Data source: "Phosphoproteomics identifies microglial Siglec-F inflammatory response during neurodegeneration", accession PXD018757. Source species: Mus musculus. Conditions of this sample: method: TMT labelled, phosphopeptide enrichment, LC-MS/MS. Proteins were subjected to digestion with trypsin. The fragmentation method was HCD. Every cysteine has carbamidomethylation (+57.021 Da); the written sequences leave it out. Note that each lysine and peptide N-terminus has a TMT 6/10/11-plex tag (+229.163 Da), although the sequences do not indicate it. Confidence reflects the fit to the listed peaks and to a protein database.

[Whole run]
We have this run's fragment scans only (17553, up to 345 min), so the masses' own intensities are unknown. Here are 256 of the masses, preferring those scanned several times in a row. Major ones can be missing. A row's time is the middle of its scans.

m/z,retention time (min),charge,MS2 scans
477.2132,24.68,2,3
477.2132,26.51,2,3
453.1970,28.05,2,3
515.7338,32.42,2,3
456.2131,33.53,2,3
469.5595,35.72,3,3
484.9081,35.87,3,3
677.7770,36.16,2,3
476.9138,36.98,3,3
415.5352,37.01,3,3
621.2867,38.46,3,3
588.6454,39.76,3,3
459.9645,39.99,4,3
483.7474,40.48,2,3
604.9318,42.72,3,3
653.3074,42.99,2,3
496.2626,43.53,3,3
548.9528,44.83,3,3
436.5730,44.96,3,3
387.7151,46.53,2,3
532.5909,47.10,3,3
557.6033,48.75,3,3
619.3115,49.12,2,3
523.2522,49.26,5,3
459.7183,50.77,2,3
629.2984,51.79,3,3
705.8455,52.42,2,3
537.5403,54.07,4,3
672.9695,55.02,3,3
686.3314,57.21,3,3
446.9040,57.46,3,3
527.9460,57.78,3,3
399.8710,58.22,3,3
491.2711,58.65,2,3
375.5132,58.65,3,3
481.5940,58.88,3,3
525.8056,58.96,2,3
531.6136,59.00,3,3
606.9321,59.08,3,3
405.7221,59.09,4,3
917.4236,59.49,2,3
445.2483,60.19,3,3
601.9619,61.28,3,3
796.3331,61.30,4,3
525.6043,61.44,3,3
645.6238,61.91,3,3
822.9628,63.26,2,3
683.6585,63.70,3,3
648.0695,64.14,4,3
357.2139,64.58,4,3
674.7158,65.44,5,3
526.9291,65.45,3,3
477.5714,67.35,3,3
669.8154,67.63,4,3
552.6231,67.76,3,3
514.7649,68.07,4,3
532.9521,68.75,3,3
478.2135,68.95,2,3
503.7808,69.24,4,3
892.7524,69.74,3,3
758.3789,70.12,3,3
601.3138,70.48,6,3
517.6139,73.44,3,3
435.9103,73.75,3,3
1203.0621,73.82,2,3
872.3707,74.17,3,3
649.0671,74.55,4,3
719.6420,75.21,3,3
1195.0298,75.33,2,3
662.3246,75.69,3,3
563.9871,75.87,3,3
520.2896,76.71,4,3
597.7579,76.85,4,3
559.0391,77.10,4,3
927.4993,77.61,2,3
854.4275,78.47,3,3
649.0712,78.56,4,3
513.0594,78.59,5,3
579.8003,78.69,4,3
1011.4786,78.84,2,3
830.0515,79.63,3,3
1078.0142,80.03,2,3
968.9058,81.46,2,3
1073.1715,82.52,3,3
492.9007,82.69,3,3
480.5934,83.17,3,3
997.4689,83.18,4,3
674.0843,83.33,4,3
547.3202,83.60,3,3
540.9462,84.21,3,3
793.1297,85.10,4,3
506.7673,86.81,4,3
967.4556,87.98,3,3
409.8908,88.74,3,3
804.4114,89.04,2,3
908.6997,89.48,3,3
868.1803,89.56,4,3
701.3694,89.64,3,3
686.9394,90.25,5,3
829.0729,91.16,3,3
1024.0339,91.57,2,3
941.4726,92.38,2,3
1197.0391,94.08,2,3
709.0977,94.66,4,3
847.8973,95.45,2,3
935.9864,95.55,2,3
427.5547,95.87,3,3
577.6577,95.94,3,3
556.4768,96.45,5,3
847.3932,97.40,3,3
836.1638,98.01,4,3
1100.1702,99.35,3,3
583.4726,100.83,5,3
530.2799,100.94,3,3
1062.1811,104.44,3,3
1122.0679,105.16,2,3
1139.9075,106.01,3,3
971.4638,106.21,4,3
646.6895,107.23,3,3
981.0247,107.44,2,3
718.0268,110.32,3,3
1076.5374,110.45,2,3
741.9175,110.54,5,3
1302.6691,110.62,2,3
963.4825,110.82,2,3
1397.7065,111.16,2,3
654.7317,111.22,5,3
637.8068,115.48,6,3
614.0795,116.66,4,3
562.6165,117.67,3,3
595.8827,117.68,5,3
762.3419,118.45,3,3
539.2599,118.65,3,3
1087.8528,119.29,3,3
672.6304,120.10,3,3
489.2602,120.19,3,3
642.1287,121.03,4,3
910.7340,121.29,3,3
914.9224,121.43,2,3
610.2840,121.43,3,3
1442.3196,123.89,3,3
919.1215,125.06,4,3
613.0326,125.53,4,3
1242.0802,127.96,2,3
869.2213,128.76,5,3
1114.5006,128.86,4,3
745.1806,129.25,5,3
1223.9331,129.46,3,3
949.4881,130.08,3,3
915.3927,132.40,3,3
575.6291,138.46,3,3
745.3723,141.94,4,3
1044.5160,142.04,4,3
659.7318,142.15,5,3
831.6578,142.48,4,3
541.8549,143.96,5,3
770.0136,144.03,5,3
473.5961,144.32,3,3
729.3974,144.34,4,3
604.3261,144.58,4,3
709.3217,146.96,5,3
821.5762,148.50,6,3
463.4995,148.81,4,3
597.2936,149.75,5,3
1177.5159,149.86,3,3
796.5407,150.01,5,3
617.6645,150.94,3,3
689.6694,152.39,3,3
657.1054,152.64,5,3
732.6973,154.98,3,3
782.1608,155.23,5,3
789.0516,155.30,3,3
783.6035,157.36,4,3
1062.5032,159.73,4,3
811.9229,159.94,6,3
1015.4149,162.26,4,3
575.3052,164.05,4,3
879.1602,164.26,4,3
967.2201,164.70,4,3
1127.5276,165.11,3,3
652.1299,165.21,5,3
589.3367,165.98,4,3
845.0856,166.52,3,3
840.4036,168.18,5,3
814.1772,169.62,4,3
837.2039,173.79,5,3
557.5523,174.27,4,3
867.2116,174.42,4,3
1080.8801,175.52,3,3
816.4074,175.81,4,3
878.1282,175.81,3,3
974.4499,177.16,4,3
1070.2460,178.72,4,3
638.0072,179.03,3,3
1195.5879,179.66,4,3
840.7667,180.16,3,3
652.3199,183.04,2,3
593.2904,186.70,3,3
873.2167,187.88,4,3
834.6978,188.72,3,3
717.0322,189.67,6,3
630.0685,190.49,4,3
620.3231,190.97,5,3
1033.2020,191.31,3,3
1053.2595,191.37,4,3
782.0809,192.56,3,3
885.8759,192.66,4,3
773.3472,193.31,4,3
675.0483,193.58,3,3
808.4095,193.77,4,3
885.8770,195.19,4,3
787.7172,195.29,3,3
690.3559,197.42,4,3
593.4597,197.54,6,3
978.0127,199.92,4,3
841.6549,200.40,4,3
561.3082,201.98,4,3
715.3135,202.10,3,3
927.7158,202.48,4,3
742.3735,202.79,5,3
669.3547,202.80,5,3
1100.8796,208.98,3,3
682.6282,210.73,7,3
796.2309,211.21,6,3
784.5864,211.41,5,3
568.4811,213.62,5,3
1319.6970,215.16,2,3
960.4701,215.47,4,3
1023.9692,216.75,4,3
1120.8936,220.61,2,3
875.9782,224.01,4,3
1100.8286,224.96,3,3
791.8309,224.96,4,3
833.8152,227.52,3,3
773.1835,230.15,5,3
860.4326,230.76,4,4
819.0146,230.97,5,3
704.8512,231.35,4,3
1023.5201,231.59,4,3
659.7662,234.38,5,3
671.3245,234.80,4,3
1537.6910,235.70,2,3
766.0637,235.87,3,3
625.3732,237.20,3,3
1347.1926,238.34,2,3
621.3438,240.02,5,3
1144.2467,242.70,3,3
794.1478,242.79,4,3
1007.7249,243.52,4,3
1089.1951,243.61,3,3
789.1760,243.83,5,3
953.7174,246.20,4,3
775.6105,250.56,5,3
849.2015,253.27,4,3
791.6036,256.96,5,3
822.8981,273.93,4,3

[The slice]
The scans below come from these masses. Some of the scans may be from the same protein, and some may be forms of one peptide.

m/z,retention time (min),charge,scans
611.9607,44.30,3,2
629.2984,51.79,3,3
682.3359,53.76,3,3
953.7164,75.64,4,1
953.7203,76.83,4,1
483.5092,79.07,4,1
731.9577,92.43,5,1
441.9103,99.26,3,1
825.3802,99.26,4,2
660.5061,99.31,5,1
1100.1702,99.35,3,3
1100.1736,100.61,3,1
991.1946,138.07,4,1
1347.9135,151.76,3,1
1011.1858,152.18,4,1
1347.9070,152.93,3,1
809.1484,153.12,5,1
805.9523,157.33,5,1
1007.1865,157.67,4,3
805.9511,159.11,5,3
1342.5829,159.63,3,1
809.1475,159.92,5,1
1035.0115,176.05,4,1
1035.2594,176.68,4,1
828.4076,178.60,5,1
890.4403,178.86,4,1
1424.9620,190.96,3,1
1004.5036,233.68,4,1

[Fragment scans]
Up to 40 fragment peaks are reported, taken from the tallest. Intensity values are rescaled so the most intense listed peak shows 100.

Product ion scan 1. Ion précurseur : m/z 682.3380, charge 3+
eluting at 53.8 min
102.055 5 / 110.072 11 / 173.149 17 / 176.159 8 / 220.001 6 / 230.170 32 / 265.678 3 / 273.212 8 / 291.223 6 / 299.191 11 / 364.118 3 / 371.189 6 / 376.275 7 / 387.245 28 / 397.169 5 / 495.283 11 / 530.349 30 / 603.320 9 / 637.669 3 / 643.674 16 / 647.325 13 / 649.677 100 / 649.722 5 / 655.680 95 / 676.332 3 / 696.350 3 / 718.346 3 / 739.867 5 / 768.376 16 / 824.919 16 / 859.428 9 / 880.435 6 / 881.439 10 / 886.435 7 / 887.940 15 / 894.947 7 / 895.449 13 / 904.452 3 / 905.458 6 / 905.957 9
Likeliest peptide: S(+79.97)LGSGESESESRPGK [99%]
From: Regulator of G-protein signaling 14 (Rgs14, P97492)
Peak identities:
102.055: imm E
230.170: tag ion
265.678: y3²⁺
376.275: y1
387.245: y5²⁺
397.169: b1
495.283: y7²⁺
530.349: y3
603.320: y9²⁺
649.677: precursor-H3PO4³⁺
676.332: precursor-H2O³⁺
696.350: y11²⁺
739.867: y12²⁺
768.376: y13²⁺
824.919: y14²⁺

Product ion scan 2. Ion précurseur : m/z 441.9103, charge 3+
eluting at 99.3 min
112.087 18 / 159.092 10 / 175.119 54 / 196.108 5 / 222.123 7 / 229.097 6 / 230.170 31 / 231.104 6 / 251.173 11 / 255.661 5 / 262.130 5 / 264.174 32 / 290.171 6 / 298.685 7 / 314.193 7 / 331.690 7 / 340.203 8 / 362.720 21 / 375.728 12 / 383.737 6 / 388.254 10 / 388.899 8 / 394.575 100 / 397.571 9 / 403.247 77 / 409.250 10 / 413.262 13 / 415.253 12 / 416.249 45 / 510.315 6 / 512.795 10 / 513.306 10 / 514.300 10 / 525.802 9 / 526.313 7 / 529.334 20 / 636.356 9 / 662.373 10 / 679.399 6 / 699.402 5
Likeliest peptide: WLTS(+79.97)PVRR [95%]
From: Triple functional domain protein (Trio, Q0KL02) (or a close relative)
Peak identities:
112.087: imm R-NH3
159.092: imm W
175.119: y1
230.170: tag ion
255.661: y4-NH3²⁺
264.174: y4²⁺
298.685: y5-H3PO4²⁺
314.193: y2-NH3
388.254: a1
409.250: precursor-H3PO4³⁺
413.262: y3-NH3
416.249: b1
510.315: y4-NH3
526.313: b7-H3PO4²⁺
529.334: b2
699.402: b4-H3PO4

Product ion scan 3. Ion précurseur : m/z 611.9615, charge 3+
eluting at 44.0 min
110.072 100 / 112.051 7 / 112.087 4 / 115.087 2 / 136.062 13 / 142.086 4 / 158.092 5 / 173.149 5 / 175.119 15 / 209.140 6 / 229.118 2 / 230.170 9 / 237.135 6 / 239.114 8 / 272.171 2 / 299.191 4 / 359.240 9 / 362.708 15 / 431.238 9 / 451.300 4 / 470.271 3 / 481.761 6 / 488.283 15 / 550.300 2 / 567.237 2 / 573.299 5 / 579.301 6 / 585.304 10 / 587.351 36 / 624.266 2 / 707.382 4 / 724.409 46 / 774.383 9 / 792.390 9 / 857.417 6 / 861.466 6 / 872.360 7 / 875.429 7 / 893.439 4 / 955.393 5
Likeliest peptide: S(+79.97)TSATDTHHVELAR [80%]; else STS(+79.97)ATDTHHVELAR [10%]; else ST(+79.97)SATDTHHVELAR [5%]
From: Branched-chain alpha-ketoacid dehydrogenase kinase (Bckdk, O55028)
Peak identities, assuming the first:
110.072: imm H
112.087: imm R-NH3
158.092: y1-NH3
175.119: y1
209.140: int(HV-CO)
229.118: int(VE)
230.170: tag ion
237.135: int(HV)
239.114: int(TH)
359.240: y3
362.708: y6²⁺
431.238: y7²⁺
470.271: y4-H2O
481.761: y8²⁺
488.283: y4
567.237: b3-H2O
579.301: precursor-H3PO4³⁺
587.351: y5
624.266: b9²⁺
707.382: y6-NH3
724.409: y6
774.383: b6-H3PO4
861.466: y7
872.360: b6
875.429: b7-H3PO4
955.393: b7-H2O

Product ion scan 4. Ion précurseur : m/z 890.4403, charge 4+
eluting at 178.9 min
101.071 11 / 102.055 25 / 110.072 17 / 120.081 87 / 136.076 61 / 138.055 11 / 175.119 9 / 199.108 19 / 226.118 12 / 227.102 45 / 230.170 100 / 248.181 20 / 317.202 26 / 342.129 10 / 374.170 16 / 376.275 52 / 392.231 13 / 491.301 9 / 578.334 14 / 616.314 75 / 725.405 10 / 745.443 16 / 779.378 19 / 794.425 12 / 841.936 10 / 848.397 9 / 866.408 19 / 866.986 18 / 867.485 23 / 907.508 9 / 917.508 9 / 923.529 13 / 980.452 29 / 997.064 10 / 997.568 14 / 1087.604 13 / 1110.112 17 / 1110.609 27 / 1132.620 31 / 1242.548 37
Likeliest peptide: SPSDYSNFDPEFLNEKPQLS(+79.97)FSDK [99%]
From: Protein kinase C delta type (Prkcd, P28867)
Peak identities:
101.071: imm Q
102.055: imm E
120.081: imm F
136.076: imm Y
199.108: int(PE-CO)
226.118: int(PQ)
227.102: int(PE)
230.170: tag ion
317.202: b1
342.129: int(DPE)
374.170: int(PEF)
376.275: y1
491.301: y2
578.334: y3
616.314: b4
725.405: y4
745.443: y9-H3PO4²⁺
779.378: b5
794.425: y9²⁺
848.397: b6-H2O
866.408: b6
866.986: y11-H3PO4²⁺
867.485: y11-H3PO4²⁺ isotope
907.508: y6-H3PO4
923.529: y12-H3PO4²⁺
980.452: b7
997.064: y13-H3PO4²⁺
997.568: y13-H3PO4²⁺ isotope
1110.112: y15-H3PO4²⁺
1110.609: y15-H3PO4²⁺ isotope
1132.620: y8-H3PO4
1242.548: b9

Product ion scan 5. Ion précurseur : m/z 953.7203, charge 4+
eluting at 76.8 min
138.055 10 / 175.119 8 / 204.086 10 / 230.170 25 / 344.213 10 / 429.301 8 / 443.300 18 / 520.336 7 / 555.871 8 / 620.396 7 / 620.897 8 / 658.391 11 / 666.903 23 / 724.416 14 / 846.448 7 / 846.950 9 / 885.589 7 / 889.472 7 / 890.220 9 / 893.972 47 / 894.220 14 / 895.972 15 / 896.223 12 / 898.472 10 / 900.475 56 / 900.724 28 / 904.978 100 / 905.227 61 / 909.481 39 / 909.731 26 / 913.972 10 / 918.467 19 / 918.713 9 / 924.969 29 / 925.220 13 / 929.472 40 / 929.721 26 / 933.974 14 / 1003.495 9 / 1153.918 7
Likeliest peptide: NLAKPGVTSTS(+79.97)DS(+79.97)EDEDDQEGEKKR [20%]; else NLAKPGVTS(+79.97)TSDS(+79.97)EDEDDQEGEKKR [15%]; else NLAKPGVTS(+79.97)TS(+79.97)DSEDEDDQEGEKKR [15%]; else NLAKPGVTST(+79.97)SDS(+79.97)EDEDDQEGEKKR [10%]
From: PC4 and SFRS1-interacting protein (Psip1, Q99JF8), if the peptide is right
Peak identities, assuming the first:
175.119: y1
230.170: tag ion
344.213: b1
429.301: a2
443.300: b4²⁺
520.336: b6²⁺
620.396: b8²⁺
620.897: b8²⁺ isotope
658.391: y7-NH3²⁺
666.903: y7²⁺
724.416: y8²⁺
846.448: y10²⁺
846.950: y10²⁺ isotope
885.589: b4

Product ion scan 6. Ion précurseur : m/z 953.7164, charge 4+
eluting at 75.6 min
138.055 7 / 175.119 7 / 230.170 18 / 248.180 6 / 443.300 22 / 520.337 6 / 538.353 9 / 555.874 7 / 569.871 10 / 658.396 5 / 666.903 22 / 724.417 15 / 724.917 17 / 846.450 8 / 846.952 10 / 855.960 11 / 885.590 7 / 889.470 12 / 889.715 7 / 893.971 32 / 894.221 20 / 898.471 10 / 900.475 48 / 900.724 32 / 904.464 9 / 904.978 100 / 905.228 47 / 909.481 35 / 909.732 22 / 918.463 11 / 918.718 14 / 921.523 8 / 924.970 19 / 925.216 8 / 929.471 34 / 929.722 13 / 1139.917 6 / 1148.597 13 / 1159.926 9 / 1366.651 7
Likeliest peptide: NLAKPGVTSTS(+79.97)DS(+79.97)EDEDDQEGEKKR [15%]; else NLAKPGVTS(+79.97)TSDS(+79.97)EDEDDQEGEKKR [15%]; else NLAKPGVTS(+79.97)TS(+79.97)DSEDEDDQEGEKKR [10%]; else NLAKPGVTST(+79.97)SDS(+79.97)EDEDDQEGEKKR [10%]
From: PC4 and SFRS1-interacting protein (Psip1, Q99JF8), if the peptide is right
Peak identities, assuming the first:
175.119: y1
230.170: tag ion
443.300: b4²⁺
520.337: b6²⁺
538.353: y5²⁺
569.871: b7²⁺
658.396: y7-NH3²⁺
666.903: y7²⁺
724.417: y8²⁺
724.917: y8²⁺ isotope
846.450: y10²⁺
846.952: y10²⁺ isotope
885.590: b4

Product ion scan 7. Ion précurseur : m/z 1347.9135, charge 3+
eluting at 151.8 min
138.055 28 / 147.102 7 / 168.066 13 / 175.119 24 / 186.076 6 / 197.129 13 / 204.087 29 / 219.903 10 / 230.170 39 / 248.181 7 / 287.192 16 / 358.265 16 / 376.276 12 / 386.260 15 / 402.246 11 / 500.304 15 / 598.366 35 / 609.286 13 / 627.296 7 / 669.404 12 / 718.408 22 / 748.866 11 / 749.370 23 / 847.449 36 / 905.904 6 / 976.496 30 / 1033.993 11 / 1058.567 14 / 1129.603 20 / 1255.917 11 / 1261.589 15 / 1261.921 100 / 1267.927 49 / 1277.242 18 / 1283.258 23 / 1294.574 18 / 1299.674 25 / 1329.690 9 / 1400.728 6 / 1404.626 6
Likeliest peptide: GVNFAEEPM(+15.99)RS(+79.97)DS(+79.97)ENGEEEEAAEAGAFNAPVINR [90%]
From: cAMP-dependent protein kinase type II-beta regulatory subunit (Prkar2b, P31324)
Peak identities:
175.119: y1
230.170: tag ion
287.192: b1
358.265: a2
386.260: b2
402.246: y3
500.304: b3
598.366: y5
669.404: y6
718.408: b5
847.449: b6
976.496: b7
1058.567: y10
1129.603: y11
1329.690: y13
1400.728: y14

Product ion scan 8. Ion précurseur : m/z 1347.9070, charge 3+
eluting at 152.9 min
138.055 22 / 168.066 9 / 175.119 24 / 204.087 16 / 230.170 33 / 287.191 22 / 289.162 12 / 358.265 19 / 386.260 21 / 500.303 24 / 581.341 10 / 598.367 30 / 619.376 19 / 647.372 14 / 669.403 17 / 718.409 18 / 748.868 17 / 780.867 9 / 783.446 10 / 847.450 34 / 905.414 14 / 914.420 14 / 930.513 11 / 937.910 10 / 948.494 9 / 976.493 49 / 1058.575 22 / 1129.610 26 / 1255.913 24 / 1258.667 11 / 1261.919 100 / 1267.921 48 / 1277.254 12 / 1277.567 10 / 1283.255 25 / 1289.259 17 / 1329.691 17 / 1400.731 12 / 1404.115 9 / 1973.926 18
Same precursor as scan 7. The peaks in common include that scan's b7, y1, y5, y6, y10, y11, y13 and y14.
Likeliest peptide: GVNFAEEPM(+15.99)RS(+79.97)DS(+79.97)ENGEEEEAAEAGAFNAPVINR [99%]
From: cAMP-dependent protein kinase type II-beta regulatory subunit (Prkar2b, P31324)
Peak identities:
175.119: y1
230.170: tag ion
287.191: b1
289.162: y2
358.265: a2
386.260: b2
500.303: b3
581.341: y5-NH3
598.367: y5
619.376: a4
647.372: b4
669.403: y6
718.409: b5
780.867: b12-H3PO4²⁺
783.446: y7
847.450: b6
930.513: y8
948.494: a7
976.493: b7
1058.575: y10
1129.610: y11
1329.691: y13
1400.731: y14
1973.926: y19

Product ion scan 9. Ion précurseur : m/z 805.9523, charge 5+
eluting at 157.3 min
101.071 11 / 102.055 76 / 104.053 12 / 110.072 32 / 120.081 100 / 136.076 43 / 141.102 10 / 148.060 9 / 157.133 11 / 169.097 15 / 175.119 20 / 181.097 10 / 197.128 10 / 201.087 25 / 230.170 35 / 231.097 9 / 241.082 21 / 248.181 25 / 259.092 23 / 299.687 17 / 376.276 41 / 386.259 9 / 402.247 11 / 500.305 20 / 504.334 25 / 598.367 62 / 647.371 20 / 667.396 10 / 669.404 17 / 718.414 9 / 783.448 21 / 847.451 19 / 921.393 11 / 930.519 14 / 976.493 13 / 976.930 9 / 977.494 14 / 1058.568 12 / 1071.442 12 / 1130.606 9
Against scan 8, the neutral mass is about 15.97 Da lighter. Shared peaks include scan 8's b6, b7, y1, y5, y6, y7, y8 and y10.
Likeliest peptide: GVNFAEEPMRS(+79.97)DS(+79.97)ENGEEEEAAEAGAFNAPVINR [90%]
From: cAMP-dependent protein kinase type II-beta regulatory subunit (Prkar2b, P31324)
Peak identities:
102.055: imm E
104.053: imm M
120.081: imm F
141.102: int(AP-CO)
169.097: int(AP)
175.119: y1
197.128: int(PV)
201.087: int(AE)
230.170: tag ion
231.097: int(EE-CO)
241.082: int(EE-H2O)
259.092: int(EE)
299.687: y5²⁺
386.259: b2
402.247: y3
500.305: b3
598.367: y5
647.371: b4
669.404: y6
718.414: b5
783.448: y7
847.451: b6
930.519: y8
976.493: b7
977.494: b7 isotope
1058.568: y10

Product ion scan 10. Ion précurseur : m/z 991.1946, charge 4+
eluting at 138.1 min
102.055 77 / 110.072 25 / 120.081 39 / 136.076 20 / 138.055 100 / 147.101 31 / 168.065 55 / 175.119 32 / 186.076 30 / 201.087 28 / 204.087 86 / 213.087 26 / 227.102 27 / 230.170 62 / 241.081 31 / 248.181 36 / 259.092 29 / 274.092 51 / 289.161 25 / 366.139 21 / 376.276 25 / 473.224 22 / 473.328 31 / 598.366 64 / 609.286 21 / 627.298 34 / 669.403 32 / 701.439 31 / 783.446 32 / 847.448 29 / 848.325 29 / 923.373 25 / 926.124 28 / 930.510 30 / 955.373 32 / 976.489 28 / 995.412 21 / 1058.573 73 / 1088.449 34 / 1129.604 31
Likeliest peptide: GVNFAEEPM(+15.99)RS(+79.97)DSENGEEEEAAEAGAFNAPVINR [45%]; else GVNFAEEPM(+15.99)RSDS(+79.97)ENGEEEEAAEAGAFNAPVINR [45%]
From: cAMP-dependent protein kinase type II-beta regulatory subunit (Prkar2b, P31324)
Peak identities, assuming the first:
102.055: imm E
120.081: imm F
175.119: y1
230.170: tag ion
289.161: y2
598.366: y5
669.403: y6
783.446: y7
847.448: b6
930.510: y8
976.489: b7
1058.573: y10
1129.604: y11

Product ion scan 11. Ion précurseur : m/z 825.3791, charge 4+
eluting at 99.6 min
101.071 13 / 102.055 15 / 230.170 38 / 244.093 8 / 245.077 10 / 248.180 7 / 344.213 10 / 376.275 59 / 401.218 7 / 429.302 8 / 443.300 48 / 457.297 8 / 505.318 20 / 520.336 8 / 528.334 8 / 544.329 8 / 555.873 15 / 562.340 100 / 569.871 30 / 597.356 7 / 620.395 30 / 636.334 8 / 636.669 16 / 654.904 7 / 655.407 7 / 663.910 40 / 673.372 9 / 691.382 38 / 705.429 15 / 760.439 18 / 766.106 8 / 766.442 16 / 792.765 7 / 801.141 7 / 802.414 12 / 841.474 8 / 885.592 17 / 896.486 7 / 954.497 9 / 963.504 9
Likeliest peptide: NLAKPGVTS(+79.97)TSDS(+79.97)EDEDDQEGEK [30%]; else NLAKPGVTS(+79.97)TS(+79.97)DSEDEDDQEGEK [20%]; else NLAKPGVTST(+79.97)SDS(+79.97)EDEDDQEGEK [20%]; else NLAKPGVTST(+79.97)S(+79.97)DSEDEDDQEGEK [15%]
From: PC4 and SFRS1-interacting protein (Psip1, Q99JF8)
Peak identities, assuming the first:
101.071: imm Q
102.055: imm E
230.170: tag ion
244.093: int(DQ)
245.077: int(ED)
344.213: b1
376.275: y1
401.218: y5-H2O²⁺
429.302: a2
443.300: b4²⁺
457.297: b2
505.318: y2
520.336: b6²⁺
528.334: b3
544.329: y3-H2O
562.340: y3
569.871: b7²⁺
620.395: b8²⁺
654.904: b9-H3PO4²⁺
655.407: b9-H3PO4²⁺ isotope
673.372: y4-H2O
691.382: y4
705.429: b10-H3PO4²⁺
802.414: y5-NH3
885.592: b4

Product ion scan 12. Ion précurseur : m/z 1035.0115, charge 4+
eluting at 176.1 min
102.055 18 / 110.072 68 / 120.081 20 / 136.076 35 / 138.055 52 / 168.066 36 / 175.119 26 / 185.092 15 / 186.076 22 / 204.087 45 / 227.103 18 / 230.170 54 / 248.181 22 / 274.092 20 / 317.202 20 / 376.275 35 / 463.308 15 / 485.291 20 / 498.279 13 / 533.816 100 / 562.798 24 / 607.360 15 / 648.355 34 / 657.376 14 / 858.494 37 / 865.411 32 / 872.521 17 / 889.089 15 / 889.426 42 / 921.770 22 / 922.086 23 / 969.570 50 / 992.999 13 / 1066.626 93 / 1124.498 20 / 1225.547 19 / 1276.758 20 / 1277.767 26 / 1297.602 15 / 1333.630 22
Likeliest peptide: SPSFPIHEEDEEKLS(+79.97)EDS(+79.97)DAPLPPSGVELVLR [90%]
From: E3 ubiquitin-protein ligase MGRN1 (Mgrn1, Q9D074)
Peak identities:
102.055: imm E
110.072: imm H
120.081: imm F
175.119: y1
185.092: int(PS)
230.170: tag ion
317.202: b1
485.291: y9²⁺
498.279: b7²⁺
533.816: y10²⁺
562.798: b8²⁺
648.355: b4
858.494: b6
872.521: y8
969.570: y9
1066.626: y10
1276.758: y12
1277.767: y12 isotope

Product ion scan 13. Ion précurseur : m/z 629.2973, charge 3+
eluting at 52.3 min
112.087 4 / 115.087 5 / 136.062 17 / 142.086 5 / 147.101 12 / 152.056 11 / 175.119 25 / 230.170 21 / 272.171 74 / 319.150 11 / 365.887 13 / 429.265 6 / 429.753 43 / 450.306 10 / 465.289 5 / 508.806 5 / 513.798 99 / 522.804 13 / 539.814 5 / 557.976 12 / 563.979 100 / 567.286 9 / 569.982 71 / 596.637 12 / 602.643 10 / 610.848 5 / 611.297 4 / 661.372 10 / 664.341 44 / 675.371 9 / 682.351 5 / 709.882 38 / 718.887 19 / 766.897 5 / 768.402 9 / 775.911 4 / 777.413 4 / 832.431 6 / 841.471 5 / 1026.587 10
Likeliest peptide: AQTTARVS(+79.97)PPES(+79.97)PR [98%]
From: Regulating synaptic membrane exocytosis 1 (Rims1, F6VBV0)
Peak identities:
112.087: imm R-NH3
175.119: y1
230.170: tag ion
272.171: y2
429.265: b2
429.753: b6²⁺
513.798: b8-H3PO4²⁺
567.286: y5-H3PO4
596.637: precursor-H3PO4³⁺
610.848: b10-H3PO4²⁺
664.341: y6-H3PO4
675.371: b11-H3PO4²⁺
841.471: b6-NH3
1026.587: b8-H3PO4

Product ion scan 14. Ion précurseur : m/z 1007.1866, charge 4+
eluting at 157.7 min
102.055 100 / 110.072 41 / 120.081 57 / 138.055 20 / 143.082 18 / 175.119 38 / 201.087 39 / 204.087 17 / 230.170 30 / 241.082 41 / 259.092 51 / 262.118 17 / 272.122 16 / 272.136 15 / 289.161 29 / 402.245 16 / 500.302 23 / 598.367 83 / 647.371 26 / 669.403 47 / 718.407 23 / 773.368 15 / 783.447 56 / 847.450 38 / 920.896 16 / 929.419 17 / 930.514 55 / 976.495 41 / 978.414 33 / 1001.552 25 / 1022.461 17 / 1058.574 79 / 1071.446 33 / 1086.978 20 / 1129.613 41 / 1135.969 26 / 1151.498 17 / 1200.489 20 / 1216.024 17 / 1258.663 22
Same neutral mass as scan 9, at another charge and at about the same time. Recurring here: that scan's b7, y1, y3, y5, y6, y7, y8 and y10.
Likeliest peptide: GVNFAEEPMRS(+79.97)DS(+79.97)ENGEEEEAAEAGAFNAPVINR [99%]
From: cAMP-dependent protein kinase type II-beta regulatory subunit (Prkar2b, P31324)
Peak identities:
102.055: imm E
120.081: imm F
143.082: int(AA)
175.119: y1
201.087: int(AE)
230.170: tag ion
241.082: int(EE-H2O)
259.092: int(EE)
262.118: int(NF)
272.122: int(EAA)
272.136: y2-NH3
289.161: y2
402.245: y3
500.302: b3
598.367: y5
647.371: b4
669.403: y6
718.407: b5
783.447: y7
847.450: b6
920.896: b14-H3PO4²⁺
930.514: y8
976.495: b7
1001.552: y9
1058.574: y10
1129.613: y11
1258.663: y12

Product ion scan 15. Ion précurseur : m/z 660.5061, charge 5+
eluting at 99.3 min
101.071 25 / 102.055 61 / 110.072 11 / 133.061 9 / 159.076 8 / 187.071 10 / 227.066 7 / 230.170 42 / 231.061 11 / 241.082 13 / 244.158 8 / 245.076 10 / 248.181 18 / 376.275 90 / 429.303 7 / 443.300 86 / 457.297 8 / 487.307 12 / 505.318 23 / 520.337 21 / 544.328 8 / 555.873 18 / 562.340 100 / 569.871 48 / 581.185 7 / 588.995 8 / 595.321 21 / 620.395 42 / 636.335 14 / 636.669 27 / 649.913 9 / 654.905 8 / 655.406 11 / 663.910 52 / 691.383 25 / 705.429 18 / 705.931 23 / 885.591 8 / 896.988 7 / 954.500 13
Likeliest peptide: NLAKPGVTS(+79.97)TSDS(+79.97)EDEDDQEGEK [25%]; else NLAKPGVTST(+79.97)SDS(+79.97)EDEDDQEGEK [20%]; else NLAKPGVTS(+79.97)TS(+79.97)DSEDEDDQEGEK [20%]; else NLAKPGVTST(+79.97)S(+79.97)DSEDEDDQEGEK [15%]
From: PC4 and SFRS1-interacting protein (Psip1, Q99JF8)
Peak identities, assuming the first:
101.071: imm Q
102.055: imm E
159.076: int(EG-CO)
187.071: int(EG)
227.066: int(ED-H2O)
230.170: tag ion
231.061: int(DD)
244.158: y2-H2O²⁺
245.076: int(ED)
376.275: y1
429.303: a2
443.300: b4²⁺
457.297: b2
487.307: y2-H2O
505.318: y2
520.337: b6²⁺
544.328: y3-H2O
562.340: y3
569.871: b7²⁺
620.395: b8²⁺
654.905: b9-H3PO4²⁺
655.406: b9-H3PO4²⁺ isotope
691.383: y4
705.429: b10-H3PO4²⁺
705.931: b10-H3PO4²⁺ isotope
885.591: b4

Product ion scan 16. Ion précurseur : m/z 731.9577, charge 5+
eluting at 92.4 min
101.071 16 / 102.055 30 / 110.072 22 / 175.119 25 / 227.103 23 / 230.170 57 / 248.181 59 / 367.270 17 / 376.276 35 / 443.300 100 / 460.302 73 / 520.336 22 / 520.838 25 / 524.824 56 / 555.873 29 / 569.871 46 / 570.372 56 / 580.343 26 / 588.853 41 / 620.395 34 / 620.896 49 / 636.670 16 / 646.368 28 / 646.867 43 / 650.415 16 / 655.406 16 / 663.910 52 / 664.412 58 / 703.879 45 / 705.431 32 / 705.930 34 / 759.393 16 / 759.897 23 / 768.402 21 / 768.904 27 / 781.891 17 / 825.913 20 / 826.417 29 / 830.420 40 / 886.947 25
Likeliest peptide: NLAKPGVTST(+79.97)SDS(+79.97)EDEDDQEGEKK [30%]; else NLAKPGVTST(+79.97)S(+79.97)DSEDEDDQEGEKK [25%]; else NLAKPGVTSTS(+79.97)DS(+79.97)EDEDDQEGEKK [15%]; else NLAKPGVTS(+79.97)TSDS(+79.97)EDEDDQEGEKK [10%]
From: PC4 and SFRS1-interacting protein (Psip1, Q99JF8)
Peak identities, assuming the first:
101.071: imm Q
102.055: imm E
230.170: tag ion
367.270: y2²⁺
376.276: y1
443.300: b4²⁺
460.302: y4²⁺
520.336: b6²⁺
520.838: b6²⁺ isotope
524.824: y5²⁺
569.871: b7²⁺
570.372: b7²⁺ isotope
580.343: y6-NH3²⁺
588.853: y6²⁺
620.395: b8²⁺
620.896: b8²⁺ isotope
646.368: y7²⁺
646.867: y7²⁺ isotope
663.910: b9²⁺
664.412: b9²⁺ isotope
703.879: y8²⁺
705.431: b10-H3PO4²⁺
705.930: b10-H3PO4²⁺ isotope
759.393: y9-H2O²⁺
759.897: y9-H2O²⁺ isotope
768.402: y9²⁺
768.904: y9²⁺ isotope
825.913: y10²⁺
826.417: y10²⁺ isotope

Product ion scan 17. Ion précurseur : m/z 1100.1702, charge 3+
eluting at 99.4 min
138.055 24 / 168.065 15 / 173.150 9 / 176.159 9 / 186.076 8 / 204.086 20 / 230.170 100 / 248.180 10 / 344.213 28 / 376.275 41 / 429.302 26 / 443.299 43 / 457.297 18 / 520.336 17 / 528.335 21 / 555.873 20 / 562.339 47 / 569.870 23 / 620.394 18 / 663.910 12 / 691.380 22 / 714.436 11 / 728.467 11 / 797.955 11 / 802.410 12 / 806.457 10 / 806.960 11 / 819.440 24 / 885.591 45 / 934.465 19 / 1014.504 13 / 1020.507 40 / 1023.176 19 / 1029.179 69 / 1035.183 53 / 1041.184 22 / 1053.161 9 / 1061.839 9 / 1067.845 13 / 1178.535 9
Likeliest peptide: NLAKPGVTSTS(+79.97)DS(+79.97)EDEDDQEGEK [85%]; else NLAKPGVTST(+79.97)SDS(+79.97)EDEDDQEGEK [10%]
From: PC4 and SFRS1-interacting protein (Psip1, Q99JF8)
Peak identities, assuming the first:
230.170: tag ion
344.213: b1
376.275: y1
429.302: a2
443.299: b4²⁺
457.297: b2
520.336: b6²⁺
528.335: b3
562.339: y3
569.870: b7²⁺
620.394: b8²⁺
663.910: b9²⁺
691.380: y4
714.436: b10²⁺
802.410: y5-NH3
806.457: b12-H3PO4²⁺
806.960: b12-H3PO4²⁺ isotope
819.440: y5
885.591: b4
934.465: y6
1178.535: y8

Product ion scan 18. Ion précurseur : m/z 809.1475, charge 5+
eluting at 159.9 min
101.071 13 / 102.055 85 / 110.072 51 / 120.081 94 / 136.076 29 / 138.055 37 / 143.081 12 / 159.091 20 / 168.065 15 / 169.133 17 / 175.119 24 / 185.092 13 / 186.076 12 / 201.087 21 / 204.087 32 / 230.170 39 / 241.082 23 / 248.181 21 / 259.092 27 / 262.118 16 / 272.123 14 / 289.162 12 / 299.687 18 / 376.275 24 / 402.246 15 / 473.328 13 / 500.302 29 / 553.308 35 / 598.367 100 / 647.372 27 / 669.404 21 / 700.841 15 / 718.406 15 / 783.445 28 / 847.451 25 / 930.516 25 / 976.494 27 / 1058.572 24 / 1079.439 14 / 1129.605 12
Same neutral mass as scan 8, at another charge, but 7 min later. Shared peaks include scan 8's y1, y2, y5, y6, y7, y8, y10 and y11.
Likeliest peptide: GVNFAEEPM(+15.99)RS(+79.97)DS(+79.97)ENGEEEEAAEAGAFNAPVINR [90%]
From: cAMP-dependent protein kinase type II-beta regulatory subunit (Prkar2b, P31324)
Peak identities:
102.055: imm E
120.081: imm F
143.081: int(AA)
175.119: y1
201.087: int(AE)
230.170: tag ion
241.082: int(EE-H2O)
259.092: int(EE)
262.118: int(NF)
272.123: int(EAA)
289.162: y2
299.687: y5²⁺
402.246: y3
500.302: b3
598.367: y5
647.372: b4
669.404: y6
718.406: b5
783.445: y7
847.451: b6
930.516: y8
976.494: b7
1058.572: y10
1129.605: y11

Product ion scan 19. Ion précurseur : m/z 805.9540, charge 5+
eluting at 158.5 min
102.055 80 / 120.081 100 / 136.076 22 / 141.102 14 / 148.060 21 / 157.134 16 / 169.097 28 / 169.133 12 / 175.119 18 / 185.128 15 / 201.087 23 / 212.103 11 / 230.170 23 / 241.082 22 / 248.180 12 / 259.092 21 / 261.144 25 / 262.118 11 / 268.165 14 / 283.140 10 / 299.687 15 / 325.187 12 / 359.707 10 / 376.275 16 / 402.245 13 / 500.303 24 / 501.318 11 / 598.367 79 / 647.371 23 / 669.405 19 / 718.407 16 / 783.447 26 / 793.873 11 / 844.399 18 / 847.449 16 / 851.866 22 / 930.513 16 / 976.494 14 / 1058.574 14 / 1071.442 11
Same precursor as scan 9. Recurring here: that scan's y1, y3, y5, y5²⁺, y6, y7, y8 and y10.
Likeliest peptide: GVNFAEEPMRS(+79.97)DS(+79.97)ENGEEEEAAEAGAFNAPVINR [90%]
From: cAMP-dependent protein kinase type II-beta regulatory subunit (Prkar2b, P31324)
Peak identities:
102.055: imm E
120.081: imm F
141.102: int(AP-CO)
169.097: int(AP)
175.119: y1
201.087: int(AE)
230.170: tag ion
241.082: int(EE-H2O)
259.092: int(EE)
262.118: int(NF)
268.165: int(APV)
283.140: int(NAP)
299.687: y5²⁺
402.245: y3
500.303: b3
501.318: y4
598.367: y5
647.371: b4
669.405: y6
718.407: b5
783.447: y7
847.449: b6
930.513: y8
976.494: b7
1058.574: y10

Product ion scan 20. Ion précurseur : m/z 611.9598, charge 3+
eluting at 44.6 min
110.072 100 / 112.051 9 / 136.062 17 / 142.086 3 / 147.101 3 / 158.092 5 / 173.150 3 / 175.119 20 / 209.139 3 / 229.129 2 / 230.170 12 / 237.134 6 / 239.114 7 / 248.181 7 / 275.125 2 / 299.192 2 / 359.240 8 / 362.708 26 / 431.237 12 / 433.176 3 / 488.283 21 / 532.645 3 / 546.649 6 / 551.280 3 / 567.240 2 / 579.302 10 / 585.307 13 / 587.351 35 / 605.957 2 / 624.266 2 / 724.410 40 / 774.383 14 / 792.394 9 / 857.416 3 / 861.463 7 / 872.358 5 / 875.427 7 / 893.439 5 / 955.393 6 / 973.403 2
Likeliest peptide: S(+79.97)TSATDTHHVELAR [80%]; else STS(+79.97)ATDTHHVELAR [10%]; else ST(+79.97)SATDTHHVELAR [10%]
From: Branched-chain alpha-ketoacid dehydrogenase kinase (Bckdk, O55028)
Peak identities, assuming the first:
110.072: imm H
158.092: y1-NH3
175.119: y1
209.139: int(HV-CO)
229.129: y2-NH3
230.170: tag ion
237.134: int(HV)
239.114: int(TH)
275.125: int(HH)
359.240: y3
362.708: y6²⁺
431.237: y7²⁺
488.283: y4
567.240: b3-H2O
579.302: precursor-H3PO4³⁺
587.351: y5
605.957: precursor-H2O³⁺
624.266: b9²⁺
724.410: y6
774.383: b6-H3PO4
861.463: y7
872.358: b6
875.427: b7-H3PO4
955.393: b7-H2O
973.403: b7

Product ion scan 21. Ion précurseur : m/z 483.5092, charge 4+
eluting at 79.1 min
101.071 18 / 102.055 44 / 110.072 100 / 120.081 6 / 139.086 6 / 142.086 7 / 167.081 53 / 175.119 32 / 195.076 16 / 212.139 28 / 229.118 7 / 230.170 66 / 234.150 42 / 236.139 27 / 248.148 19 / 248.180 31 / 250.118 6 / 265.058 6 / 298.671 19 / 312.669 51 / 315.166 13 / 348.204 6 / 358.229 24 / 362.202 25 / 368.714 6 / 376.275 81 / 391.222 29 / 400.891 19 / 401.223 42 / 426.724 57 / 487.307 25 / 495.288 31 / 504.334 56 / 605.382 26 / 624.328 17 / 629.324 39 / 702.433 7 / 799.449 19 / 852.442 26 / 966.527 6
Likeliest peptide: QHEVEIPS(+79.97)PTQK [99%]
From: 3',5'-cyclic-AMP phosphodiesterase 4D (Pde4d, Q01063)
Peak identities:
101.071: imm Q
102.055: imm E
110.072: imm H
229.118: int(EV)
230.170: tag ion
248.148: b2²⁺
265.058: int(PS(+79.97))
312.669: b3²⁺
358.229: b1
362.202: b4²⁺
376.275: y1
426.724: b5²⁺
487.307: y2-NH3
495.288: b2
504.334: y2
605.382: y3
624.328: b3
702.433: y4
852.442: b5

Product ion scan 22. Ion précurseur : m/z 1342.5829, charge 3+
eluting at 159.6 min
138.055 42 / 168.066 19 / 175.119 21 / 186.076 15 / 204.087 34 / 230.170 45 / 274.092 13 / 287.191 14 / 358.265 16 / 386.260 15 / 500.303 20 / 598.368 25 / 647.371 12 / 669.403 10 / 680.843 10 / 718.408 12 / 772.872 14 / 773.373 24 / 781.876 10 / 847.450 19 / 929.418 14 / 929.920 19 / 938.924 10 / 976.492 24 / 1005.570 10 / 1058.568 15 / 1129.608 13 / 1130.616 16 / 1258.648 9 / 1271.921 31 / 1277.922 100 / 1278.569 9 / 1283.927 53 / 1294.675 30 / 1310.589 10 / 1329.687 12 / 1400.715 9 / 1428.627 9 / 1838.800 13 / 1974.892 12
Same neutral mass as scan 9, in a different charge state, but 2 min later. Shared peaks include scan 9's b4, b5, b6, b7, y1, y5, y6 and y10.
Likeliest peptide: GVNFAEEPMRS(+79.97)DS(+79.97)ENGEEEEAAEAGAFNAPVINR [99%]
From: cAMP-dependent protein kinase type II-beta regulatory subunit (Prkar2b, P31324)
Peak identities:
175.119: y1
230.170: tag ion
287.191: b1
358.265: a2
386.260: b2
500.303: b3
598.368: y5
647.371: b4
669.403: y6
680.843: b10²⁺
718.408: b5
772.872: b12-H3PO4²⁺
773.373: b12-H3PO4²⁺ isotope
847.450: b6
976.492: b7
1058.568: y10
1129.608: y11
1130.616: y11 isotope
1258.648: y12
1329.687: y13
1400.715: y14

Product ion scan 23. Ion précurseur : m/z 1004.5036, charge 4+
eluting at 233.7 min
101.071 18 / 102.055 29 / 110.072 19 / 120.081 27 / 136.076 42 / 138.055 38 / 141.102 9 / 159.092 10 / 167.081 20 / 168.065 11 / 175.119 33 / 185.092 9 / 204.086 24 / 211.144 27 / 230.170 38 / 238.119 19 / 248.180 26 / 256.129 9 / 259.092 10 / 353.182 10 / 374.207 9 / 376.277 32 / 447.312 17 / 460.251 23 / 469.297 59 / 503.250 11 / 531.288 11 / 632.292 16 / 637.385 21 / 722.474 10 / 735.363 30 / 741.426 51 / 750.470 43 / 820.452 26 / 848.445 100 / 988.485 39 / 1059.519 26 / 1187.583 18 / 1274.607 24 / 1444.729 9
Likeliest peptide: AVS(+79.97)PAIPSAPLYEEITYSGISDGLSQASCPLAGLDR [90%]
From: E3 ubiquitin-protein ligase MGRN1 (Mgrn1, Q9D074)
Peak identities:
101.071: imm Q
102.055: imm E
136.076: imm Y
167.081: int(PS-H2O)
175.119: y1
185.092: int(PS)
211.144: int(IP)
230.170: tag ion
238.119: int(PSA-H2O)
256.129: int(PSA)
259.092: int(EE)
353.182: int(PSAP)
374.207: int(PLY)
460.251: y4
469.297: b3-H3PO4
503.250: int(PLYE)
531.288: y5
632.292: int(PLYEE)
637.385: b5-H3PO4
735.363: b5
741.426: y7
750.470: b6-H3PO4
820.452: a6
848.445: b6
988.485: y9
1059.519: y10
1187.583: y11
1274.607: y12
1444.729: y14

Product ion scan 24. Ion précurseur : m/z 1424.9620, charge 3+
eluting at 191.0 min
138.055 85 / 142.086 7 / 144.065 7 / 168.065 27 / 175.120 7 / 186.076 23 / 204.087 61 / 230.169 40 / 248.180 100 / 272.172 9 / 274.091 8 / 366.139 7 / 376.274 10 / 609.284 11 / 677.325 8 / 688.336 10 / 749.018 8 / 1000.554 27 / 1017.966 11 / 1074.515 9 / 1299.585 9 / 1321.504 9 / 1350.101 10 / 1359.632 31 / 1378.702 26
Likeliest peptide: no reliable match

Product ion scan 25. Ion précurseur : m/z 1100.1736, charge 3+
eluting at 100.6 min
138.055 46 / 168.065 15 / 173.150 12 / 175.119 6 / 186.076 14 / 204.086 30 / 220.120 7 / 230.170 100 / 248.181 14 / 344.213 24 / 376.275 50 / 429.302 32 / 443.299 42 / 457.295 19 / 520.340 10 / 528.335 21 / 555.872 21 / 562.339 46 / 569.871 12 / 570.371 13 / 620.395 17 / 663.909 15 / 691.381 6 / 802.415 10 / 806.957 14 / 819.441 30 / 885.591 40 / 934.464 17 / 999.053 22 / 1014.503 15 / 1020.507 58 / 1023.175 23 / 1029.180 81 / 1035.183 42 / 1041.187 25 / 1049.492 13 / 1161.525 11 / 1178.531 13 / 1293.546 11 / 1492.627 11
Likeliest peptide: NLAKPGVTSTS(+79.97)DS(+79.97)EDEDDQEGEK [40%]; else NLAKPGVTST(+79.97)S(+79.97)DSEDEDDQEGEK [25%]; else NLAKPGVTST(+79.97)SDS(+79.97)EDEDDQEGEK [20%]; else NLAKPGVTS(+79.97)TS(+79.97)DSEDEDDQEGEK [5%]
From: PC4 and SFRS1-interacting protein (Psip1, Q99JF8)
Peak identities, assuming the first:
230.170: tag ion
344.213: b1
376.275: y1
429.302: a2
443.299: b4²⁺
457.295: b2
520.340: b6²⁺
528.335: b3
562.339: y3
569.871: b7²⁺
570.371: b7²⁺ isotope
620.395: b8²⁺
663.909: b9²⁺
691.381: y4
802.415: y5-NH3
819.441: y5
885.591: b4
934.464: y6
1049.492: y7
1178.531: y8

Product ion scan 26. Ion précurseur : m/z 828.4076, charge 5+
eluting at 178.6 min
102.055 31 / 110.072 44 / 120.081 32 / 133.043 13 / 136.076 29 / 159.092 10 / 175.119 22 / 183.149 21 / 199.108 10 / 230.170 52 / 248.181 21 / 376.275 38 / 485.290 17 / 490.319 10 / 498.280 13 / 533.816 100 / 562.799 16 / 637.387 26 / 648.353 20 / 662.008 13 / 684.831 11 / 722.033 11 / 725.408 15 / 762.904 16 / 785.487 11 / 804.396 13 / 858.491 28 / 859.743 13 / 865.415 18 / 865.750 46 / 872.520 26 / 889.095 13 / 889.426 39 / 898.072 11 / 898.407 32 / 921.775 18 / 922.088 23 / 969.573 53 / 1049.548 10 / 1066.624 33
Likeliest peptide: SPSFPIHEEDEEKLS(+79.97)EDS(+79.97)DAPLPPSGVELVLR via the M+1 peak [90%]
From: E3 ubiquitin-protein ligase MGRN1 (Mgrn1, Q9D074)
Peak identities:
102.055: imm E
110.072: imm H
120.081: imm F
175.119: y1
230.170: tag ion
485.290: y9²⁺
498.280: b7²⁺
533.816: y10²⁺
562.799: b8²⁺
648.353: b4
662.008: b13³⁺
684.831: b10²⁺
785.487: y7
858.491: b6
872.520: y8
969.573: y9
1066.624: y10

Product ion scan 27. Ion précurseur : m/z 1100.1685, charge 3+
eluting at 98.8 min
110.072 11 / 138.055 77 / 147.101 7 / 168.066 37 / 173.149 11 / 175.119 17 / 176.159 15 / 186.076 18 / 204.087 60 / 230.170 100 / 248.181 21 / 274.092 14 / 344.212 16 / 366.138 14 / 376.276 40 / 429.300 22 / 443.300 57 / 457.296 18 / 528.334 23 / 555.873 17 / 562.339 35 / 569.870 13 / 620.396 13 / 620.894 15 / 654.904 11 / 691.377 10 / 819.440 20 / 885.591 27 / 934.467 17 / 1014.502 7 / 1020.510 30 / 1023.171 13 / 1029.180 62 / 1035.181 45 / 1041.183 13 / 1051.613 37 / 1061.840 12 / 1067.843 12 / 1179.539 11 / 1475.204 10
Likeliest peptide: NLAKPGVTS(+79.97)TSDS(+79.97)EDEDDQEGEK [35%]; else NLAKPGVTS(+79.97)TS(+79.97)DSEDEDDQEGEK [30%]; else NLAKPGVTS(+79.97)T(+79.97)SDSEDEDDQEGEK [15%]
From: PC4 and SFRS1-interacting protein (Psip1, Q99JF8), if the peptide is right
Peak identities, assuming the first:
230.170: tag ion
344.212: b1
376.276: y1
429.300: a2
443.300: b4²⁺
457.296: b2
528.334: b3
562.339: y3
569.870: b7²⁺
620.396: b8²⁺
620.894: b8²⁺ isotope
654.904: b9-H3PO4²⁺
691.377: y4
819.440: y5
885.591: b4
934.467: y6

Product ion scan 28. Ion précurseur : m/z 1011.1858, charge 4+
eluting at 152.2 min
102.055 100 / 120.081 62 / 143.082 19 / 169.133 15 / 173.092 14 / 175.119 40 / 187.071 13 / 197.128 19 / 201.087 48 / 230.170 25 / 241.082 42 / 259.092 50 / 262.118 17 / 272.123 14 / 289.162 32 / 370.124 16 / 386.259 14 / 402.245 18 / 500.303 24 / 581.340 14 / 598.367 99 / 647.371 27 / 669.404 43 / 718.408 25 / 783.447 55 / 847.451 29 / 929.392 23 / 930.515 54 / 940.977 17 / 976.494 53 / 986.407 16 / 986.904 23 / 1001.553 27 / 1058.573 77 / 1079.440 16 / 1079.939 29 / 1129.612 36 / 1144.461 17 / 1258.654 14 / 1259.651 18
The same neutral mass as scan 7, at another charge and at about the same time. The peaks in common include scan 7's b6, b7, y1, y3, y5, y6, y10 and y11.
Likeliest peptide: GVNFAEEPM(+15.99)RS(+79.97)DS(+79.97)ENGEEEEAAEAGAFNAPVINR [99%]
From: cAMP-dependent protein kinase type II-beta regulatory subunit (Prkar2b, P31324)
Peak identities:
102.055: imm E
120.081: imm F
143.082: int(AA)
169.133: int(PV-CO)
173.092: int(AE-CO)
175.119: y1
187.071: int(GE)
197.128: int(PV)
201.087: int(AE)
230.170: tag ion
241.082: int(EE-H2O)
259.092: int(EE)
262.118: int(NF)
272.123: int(EAA)
289.162: y2
386.259: b2
402.245: y3
500.303: b3
581.340: y5-NH3
598.367: y5
647.371: b4
669.404: y6
718.408: b5
783.447: y7
847.451: b6
930.515: y8
976.494: b7
1001.553: y9
1058.573: y10
1129.612: y11
1258.654: y12
1259.651: y12 isotope

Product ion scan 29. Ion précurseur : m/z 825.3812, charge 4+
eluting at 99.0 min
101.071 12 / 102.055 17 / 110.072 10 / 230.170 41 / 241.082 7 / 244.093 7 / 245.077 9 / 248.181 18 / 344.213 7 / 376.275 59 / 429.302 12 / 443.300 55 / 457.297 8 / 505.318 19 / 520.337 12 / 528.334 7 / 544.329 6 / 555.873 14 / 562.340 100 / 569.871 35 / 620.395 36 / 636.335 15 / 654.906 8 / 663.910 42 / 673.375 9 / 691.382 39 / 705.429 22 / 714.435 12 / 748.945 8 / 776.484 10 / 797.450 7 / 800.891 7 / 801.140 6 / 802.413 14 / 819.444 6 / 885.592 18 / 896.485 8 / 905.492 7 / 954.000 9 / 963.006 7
Likeliest peptide: NLAKPGVTSTS(+79.97)DS(+79.97)EDEDDQEGEK [35%]; else NLAKPGVTS(+79.97)TSDS(+79.97)EDEDDQEGEK [25%]; else NLAKPGVTST(+79.97)SDS(+79.97)EDEDDQEGEK [20%]; else NLAKPGVTS(+79.97)TS(+79.97)DSEDEDDQEGEK [5%]
From: PC4 and SFRS1-interacting protein (Psip1, Q99JF8)
Peak identities, assuming the first:
101.071: imm Q
102.055: imm E
230.170: tag ion
244.093: int(DQ)
245.077: int(ED)
344.213: b1
376.275: y1
429.302: a2
443.300: b4²⁺
457.297: b2
505.318: y2
520.337: b6²⁺
528.334: b3
544.329: y3-H2O
562.340: y3
569.871: b7²⁺
620.395: b8²⁺
654.906: b9-H2O²⁺
663.910: b9²⁺
673.375: y4-H2O
691.382: y4
705.429: b10-H2O²⁺
714.435: b10²⁺
748.945: b11-H3PO4²⁺
802.413: y5-NH3
819.444: y5
885.592: b4

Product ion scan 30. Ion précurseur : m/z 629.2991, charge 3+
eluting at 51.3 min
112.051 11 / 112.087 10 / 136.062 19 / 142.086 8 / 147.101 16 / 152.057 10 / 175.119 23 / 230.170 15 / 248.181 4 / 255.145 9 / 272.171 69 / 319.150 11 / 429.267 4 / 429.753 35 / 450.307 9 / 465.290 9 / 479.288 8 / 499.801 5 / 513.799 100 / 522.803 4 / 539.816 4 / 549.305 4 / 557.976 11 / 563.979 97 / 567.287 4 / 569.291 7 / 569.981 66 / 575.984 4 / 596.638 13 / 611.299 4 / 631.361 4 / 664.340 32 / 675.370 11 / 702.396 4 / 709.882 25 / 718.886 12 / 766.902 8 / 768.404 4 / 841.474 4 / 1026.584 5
Same precursor as scan 13. The peaks in common include scan 13's b2, b6²⁺, y1 and y2.
Likeliest peptide: AQTTARVS(+79.97)PPES(+79.97)PR [99%]
From: Regulating synaptic membrane exocytosis 1 (Rims1, F6VBV0)
Peak identities:
112.087: imm R-NH3
175.119: y1
230.170: tag ion
255.145: y2-NH3
272.171: y2
429.267: b2
429.753: b6²⁺
479.288: b7²⁺
513.799: b8-H3PO4²⁺
567.287: y5-H3PO4
596.638: precursor-H3PO4³⁺
631.361: b4
664.340: y6-H3PO4
675.370: b11-H3PO4²⁺
702.396: b5
841.474: b6-NH3
1026.584: b8-H3PO4

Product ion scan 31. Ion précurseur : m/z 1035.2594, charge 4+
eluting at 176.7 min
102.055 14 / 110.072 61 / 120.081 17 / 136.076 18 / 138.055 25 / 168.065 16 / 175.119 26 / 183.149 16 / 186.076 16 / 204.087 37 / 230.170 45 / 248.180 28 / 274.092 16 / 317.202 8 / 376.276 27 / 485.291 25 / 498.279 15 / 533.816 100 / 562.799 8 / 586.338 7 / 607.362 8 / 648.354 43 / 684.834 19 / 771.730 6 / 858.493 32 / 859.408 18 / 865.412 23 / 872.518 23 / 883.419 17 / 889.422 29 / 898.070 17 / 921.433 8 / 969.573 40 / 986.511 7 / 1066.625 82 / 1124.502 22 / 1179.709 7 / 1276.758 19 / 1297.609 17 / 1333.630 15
Likeliest peptide: SPSFPIHEEDEEKLS(+79.97)EDS(+79.97)DAPLPPSGVELVLR via the M+1 peak [90%]
From: E3 ubiquitin-protein ligase MGRN1 (Mgrn1, Q9D074)
Peak identities:
102.055: imm E
110.072: imm H
120.081: imm F
175.119: y1
230.170: tag ion
317.202: b1
485.291: y9²⁺
498.279: b7²⁺
533.816: y10²⁺
562.799: b8²⁺
648.354: b4
684.834: b10²⁺
858.493: b6
872.518: y8
969.573: y9
1066.625: y10
1179.709: y11
1276.758: y12

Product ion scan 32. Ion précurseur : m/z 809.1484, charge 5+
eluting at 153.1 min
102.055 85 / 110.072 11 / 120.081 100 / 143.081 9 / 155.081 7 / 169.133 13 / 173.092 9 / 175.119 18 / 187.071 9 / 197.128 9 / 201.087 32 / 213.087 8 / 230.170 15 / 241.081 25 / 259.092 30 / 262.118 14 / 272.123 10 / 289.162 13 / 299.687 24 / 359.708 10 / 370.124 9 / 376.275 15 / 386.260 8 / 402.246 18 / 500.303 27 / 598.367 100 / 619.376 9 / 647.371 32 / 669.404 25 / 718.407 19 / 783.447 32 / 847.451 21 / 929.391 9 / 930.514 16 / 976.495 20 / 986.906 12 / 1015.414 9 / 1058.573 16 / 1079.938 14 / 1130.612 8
The same precursor as scan 18, but 7 min earlier. Recurring here: scan 18's y2, y3, y5, y5²⁺, y6, y7, y8 and y10.
Likeliest peptide: GVNFAEEPM(+15.99)RS(+79.97)DS(+79.97)ENGEEEEAAEAGAFNAPVINR [90%]
From: cAMP-dependent protein kinase type II-beta regulatory subunit (Prkar2b, P31324)
Peak identities:
102.055: imm E
120.081: imm F
143.081: int(AA)
169.133: int(PV-CO)
173.092: int(AE-CO)
175.119: y1
187.071: int(GE)
197.128: int(PV)
201.087: int(AE)
230.170: tag ion
241.081: int(EE-H2O)
259.092: int(EE)
262.118: int(NF)
272.123: int(EAA)
289.162: y2
299.687: y5²⁺
386.260: b2
402.246: y3
500.303: b3
598.367: y5
619.376: a4
647.371: b4
669.404: y6
718.407: b5
783.447: y7
847.451: b6
930.514: y8
976.495: b7
1058.573: y10

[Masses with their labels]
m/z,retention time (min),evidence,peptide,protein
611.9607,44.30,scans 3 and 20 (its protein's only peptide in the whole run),S(+79.97)TSATDTHHVELAR (site uncertain),Bckdk (rests on one peptide)
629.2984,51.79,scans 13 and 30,AQTTARVS(+79.97)PPES(+79.97)PR,Rims1
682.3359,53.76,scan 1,S(+79.97)LGSGESESESRPGK,Rgs14
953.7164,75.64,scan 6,NLAKPGVTSTS(+79.97)DS(+79.97)EDEDDQEGEKKR (only a guess),"Psip1, if the peptide is right"
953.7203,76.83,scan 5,NLAKPGVTSTS(+79.97)DS(+79.97)EDEDDQEGEKKR (only a guess),"Psip1, if the peptide is right"
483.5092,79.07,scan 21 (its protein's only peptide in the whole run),QHEVEIPS(+79.97)PTQK,Pde4d (rests on one peptide)
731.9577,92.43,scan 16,NLAKPGVTST(+79.97)SDS(+79.97)EDEDDQEGEKK (site uncertain),Psip1
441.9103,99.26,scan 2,WLTS(+79.97)PVRR,Trio (or a close relative)
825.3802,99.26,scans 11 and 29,NLAKPGVTSTS(+79.97)DS(+79.97)EDEDDQEGEK (site uncertain),Psip1
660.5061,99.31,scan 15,NLAKPGVTS(+79.97)TSDS(+79.97)EDEDDQEGEK (site uncertain),Psip1
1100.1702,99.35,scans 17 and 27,NLAKPGVTSTS(+79.97)DS(+79.97)EDEDDQEGEK (site uncertain),Psip1
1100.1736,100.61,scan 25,NLAKPGVTSTS(+79.97)DS(+79.97)EDEDDQEGEK (site uncertain),Psip1
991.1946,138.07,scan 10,GVNFAEEPM(+15.99)RS(+79.97)DSENGEEEEAAEAGAFNAPVINR (site uncertain),Prkar2b
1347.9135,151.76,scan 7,GVNFAEEPM(+15.99)RS(+79.97)DS(+79.97)ENGEEEEAAEAGAFNAPVINR,Prkar2b
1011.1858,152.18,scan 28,GVNFAEEPM(+15.99)RS(+79.97)DS(+79.97)ENGEEEEAAEAGAFNAPVINR,Prkar2b
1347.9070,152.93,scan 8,GVNFAEEPM(+15.99)RS(+79.97)DS(+79.97)ENGEEEEAAEAGAFNAPVINR,Prkar2b
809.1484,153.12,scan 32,GVNFAEEPM(+15.99)RS(+79.97)DS(+79.97)ENGEEEEAAEAGAFNAPVINR,Prkar2b
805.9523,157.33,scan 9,GVNFAEEPMRS(+79.97)DS(+79.97)ENGEEEEAAEAGAFNAPVINR,Prkar2b
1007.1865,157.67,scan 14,GVNFAEEPMRS(+79.97)DS(+79.97)ENGEEEEAAEAGAFNAPVINR,Prkar2b
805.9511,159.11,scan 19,GVNFAEEPMRS(+79.97)DS(+79.97)ENGEEEEAAEAGAFNAPVINR,Prkar2b
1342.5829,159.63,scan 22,GVNFAEEPMRS(+79.97)DS(+79.97)ENGEEEEAAEAGAFNAPVINR,Prkar2b
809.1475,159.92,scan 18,GVNFAEEPM(+15.99)RS(+79.97)DS(+79.97)ENGEEEEAAEAGAFNAPVINR,Prkar2b
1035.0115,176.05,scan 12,SPSFPIHEEDEEKLS(+79.97)EDS(+79.97)DAPLPPSGVELVLR,Mgrn1
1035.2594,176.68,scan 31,SPSFPIHEEDEEKLS(+79.97)EDS(+79.97)DAPLPPSGVELVLR via the M+1 peak,Mgrn1
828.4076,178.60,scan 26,SPSFPIHEEDEEKLS(+79.97)EDS(+79.97)DAPLPPSGVELVLR via the M+1 peak,Mgrn1
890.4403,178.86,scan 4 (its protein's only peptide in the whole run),SPSDYSNFDPEFLNEKPQLS(+79.97)FSDK,Prkcd (rests on one peptide)
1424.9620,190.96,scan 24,no label,-
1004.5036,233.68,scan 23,AVS(+79.97)PAIPSAPLYEEITYSGISDGLSQASCPLAGLDR,Mgrn1

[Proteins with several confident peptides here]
- Scans 11, 15, 16, 17, 25 and 29: 2 peptides of PC4 and SFRS1-interacting protein (Psip1, Q99JF8). These scans cover residues 262-285 of its 528 residues. Scans 5, 6 and 27 may belong here too.
- Scans 12, 23, 26 and 31: 2 peptides of E3 ubiquitin-protein ligase MGRN1 (Mgrn1, Q9D074). These scans cover residues 378-413 and 435-466 of its 532 residues.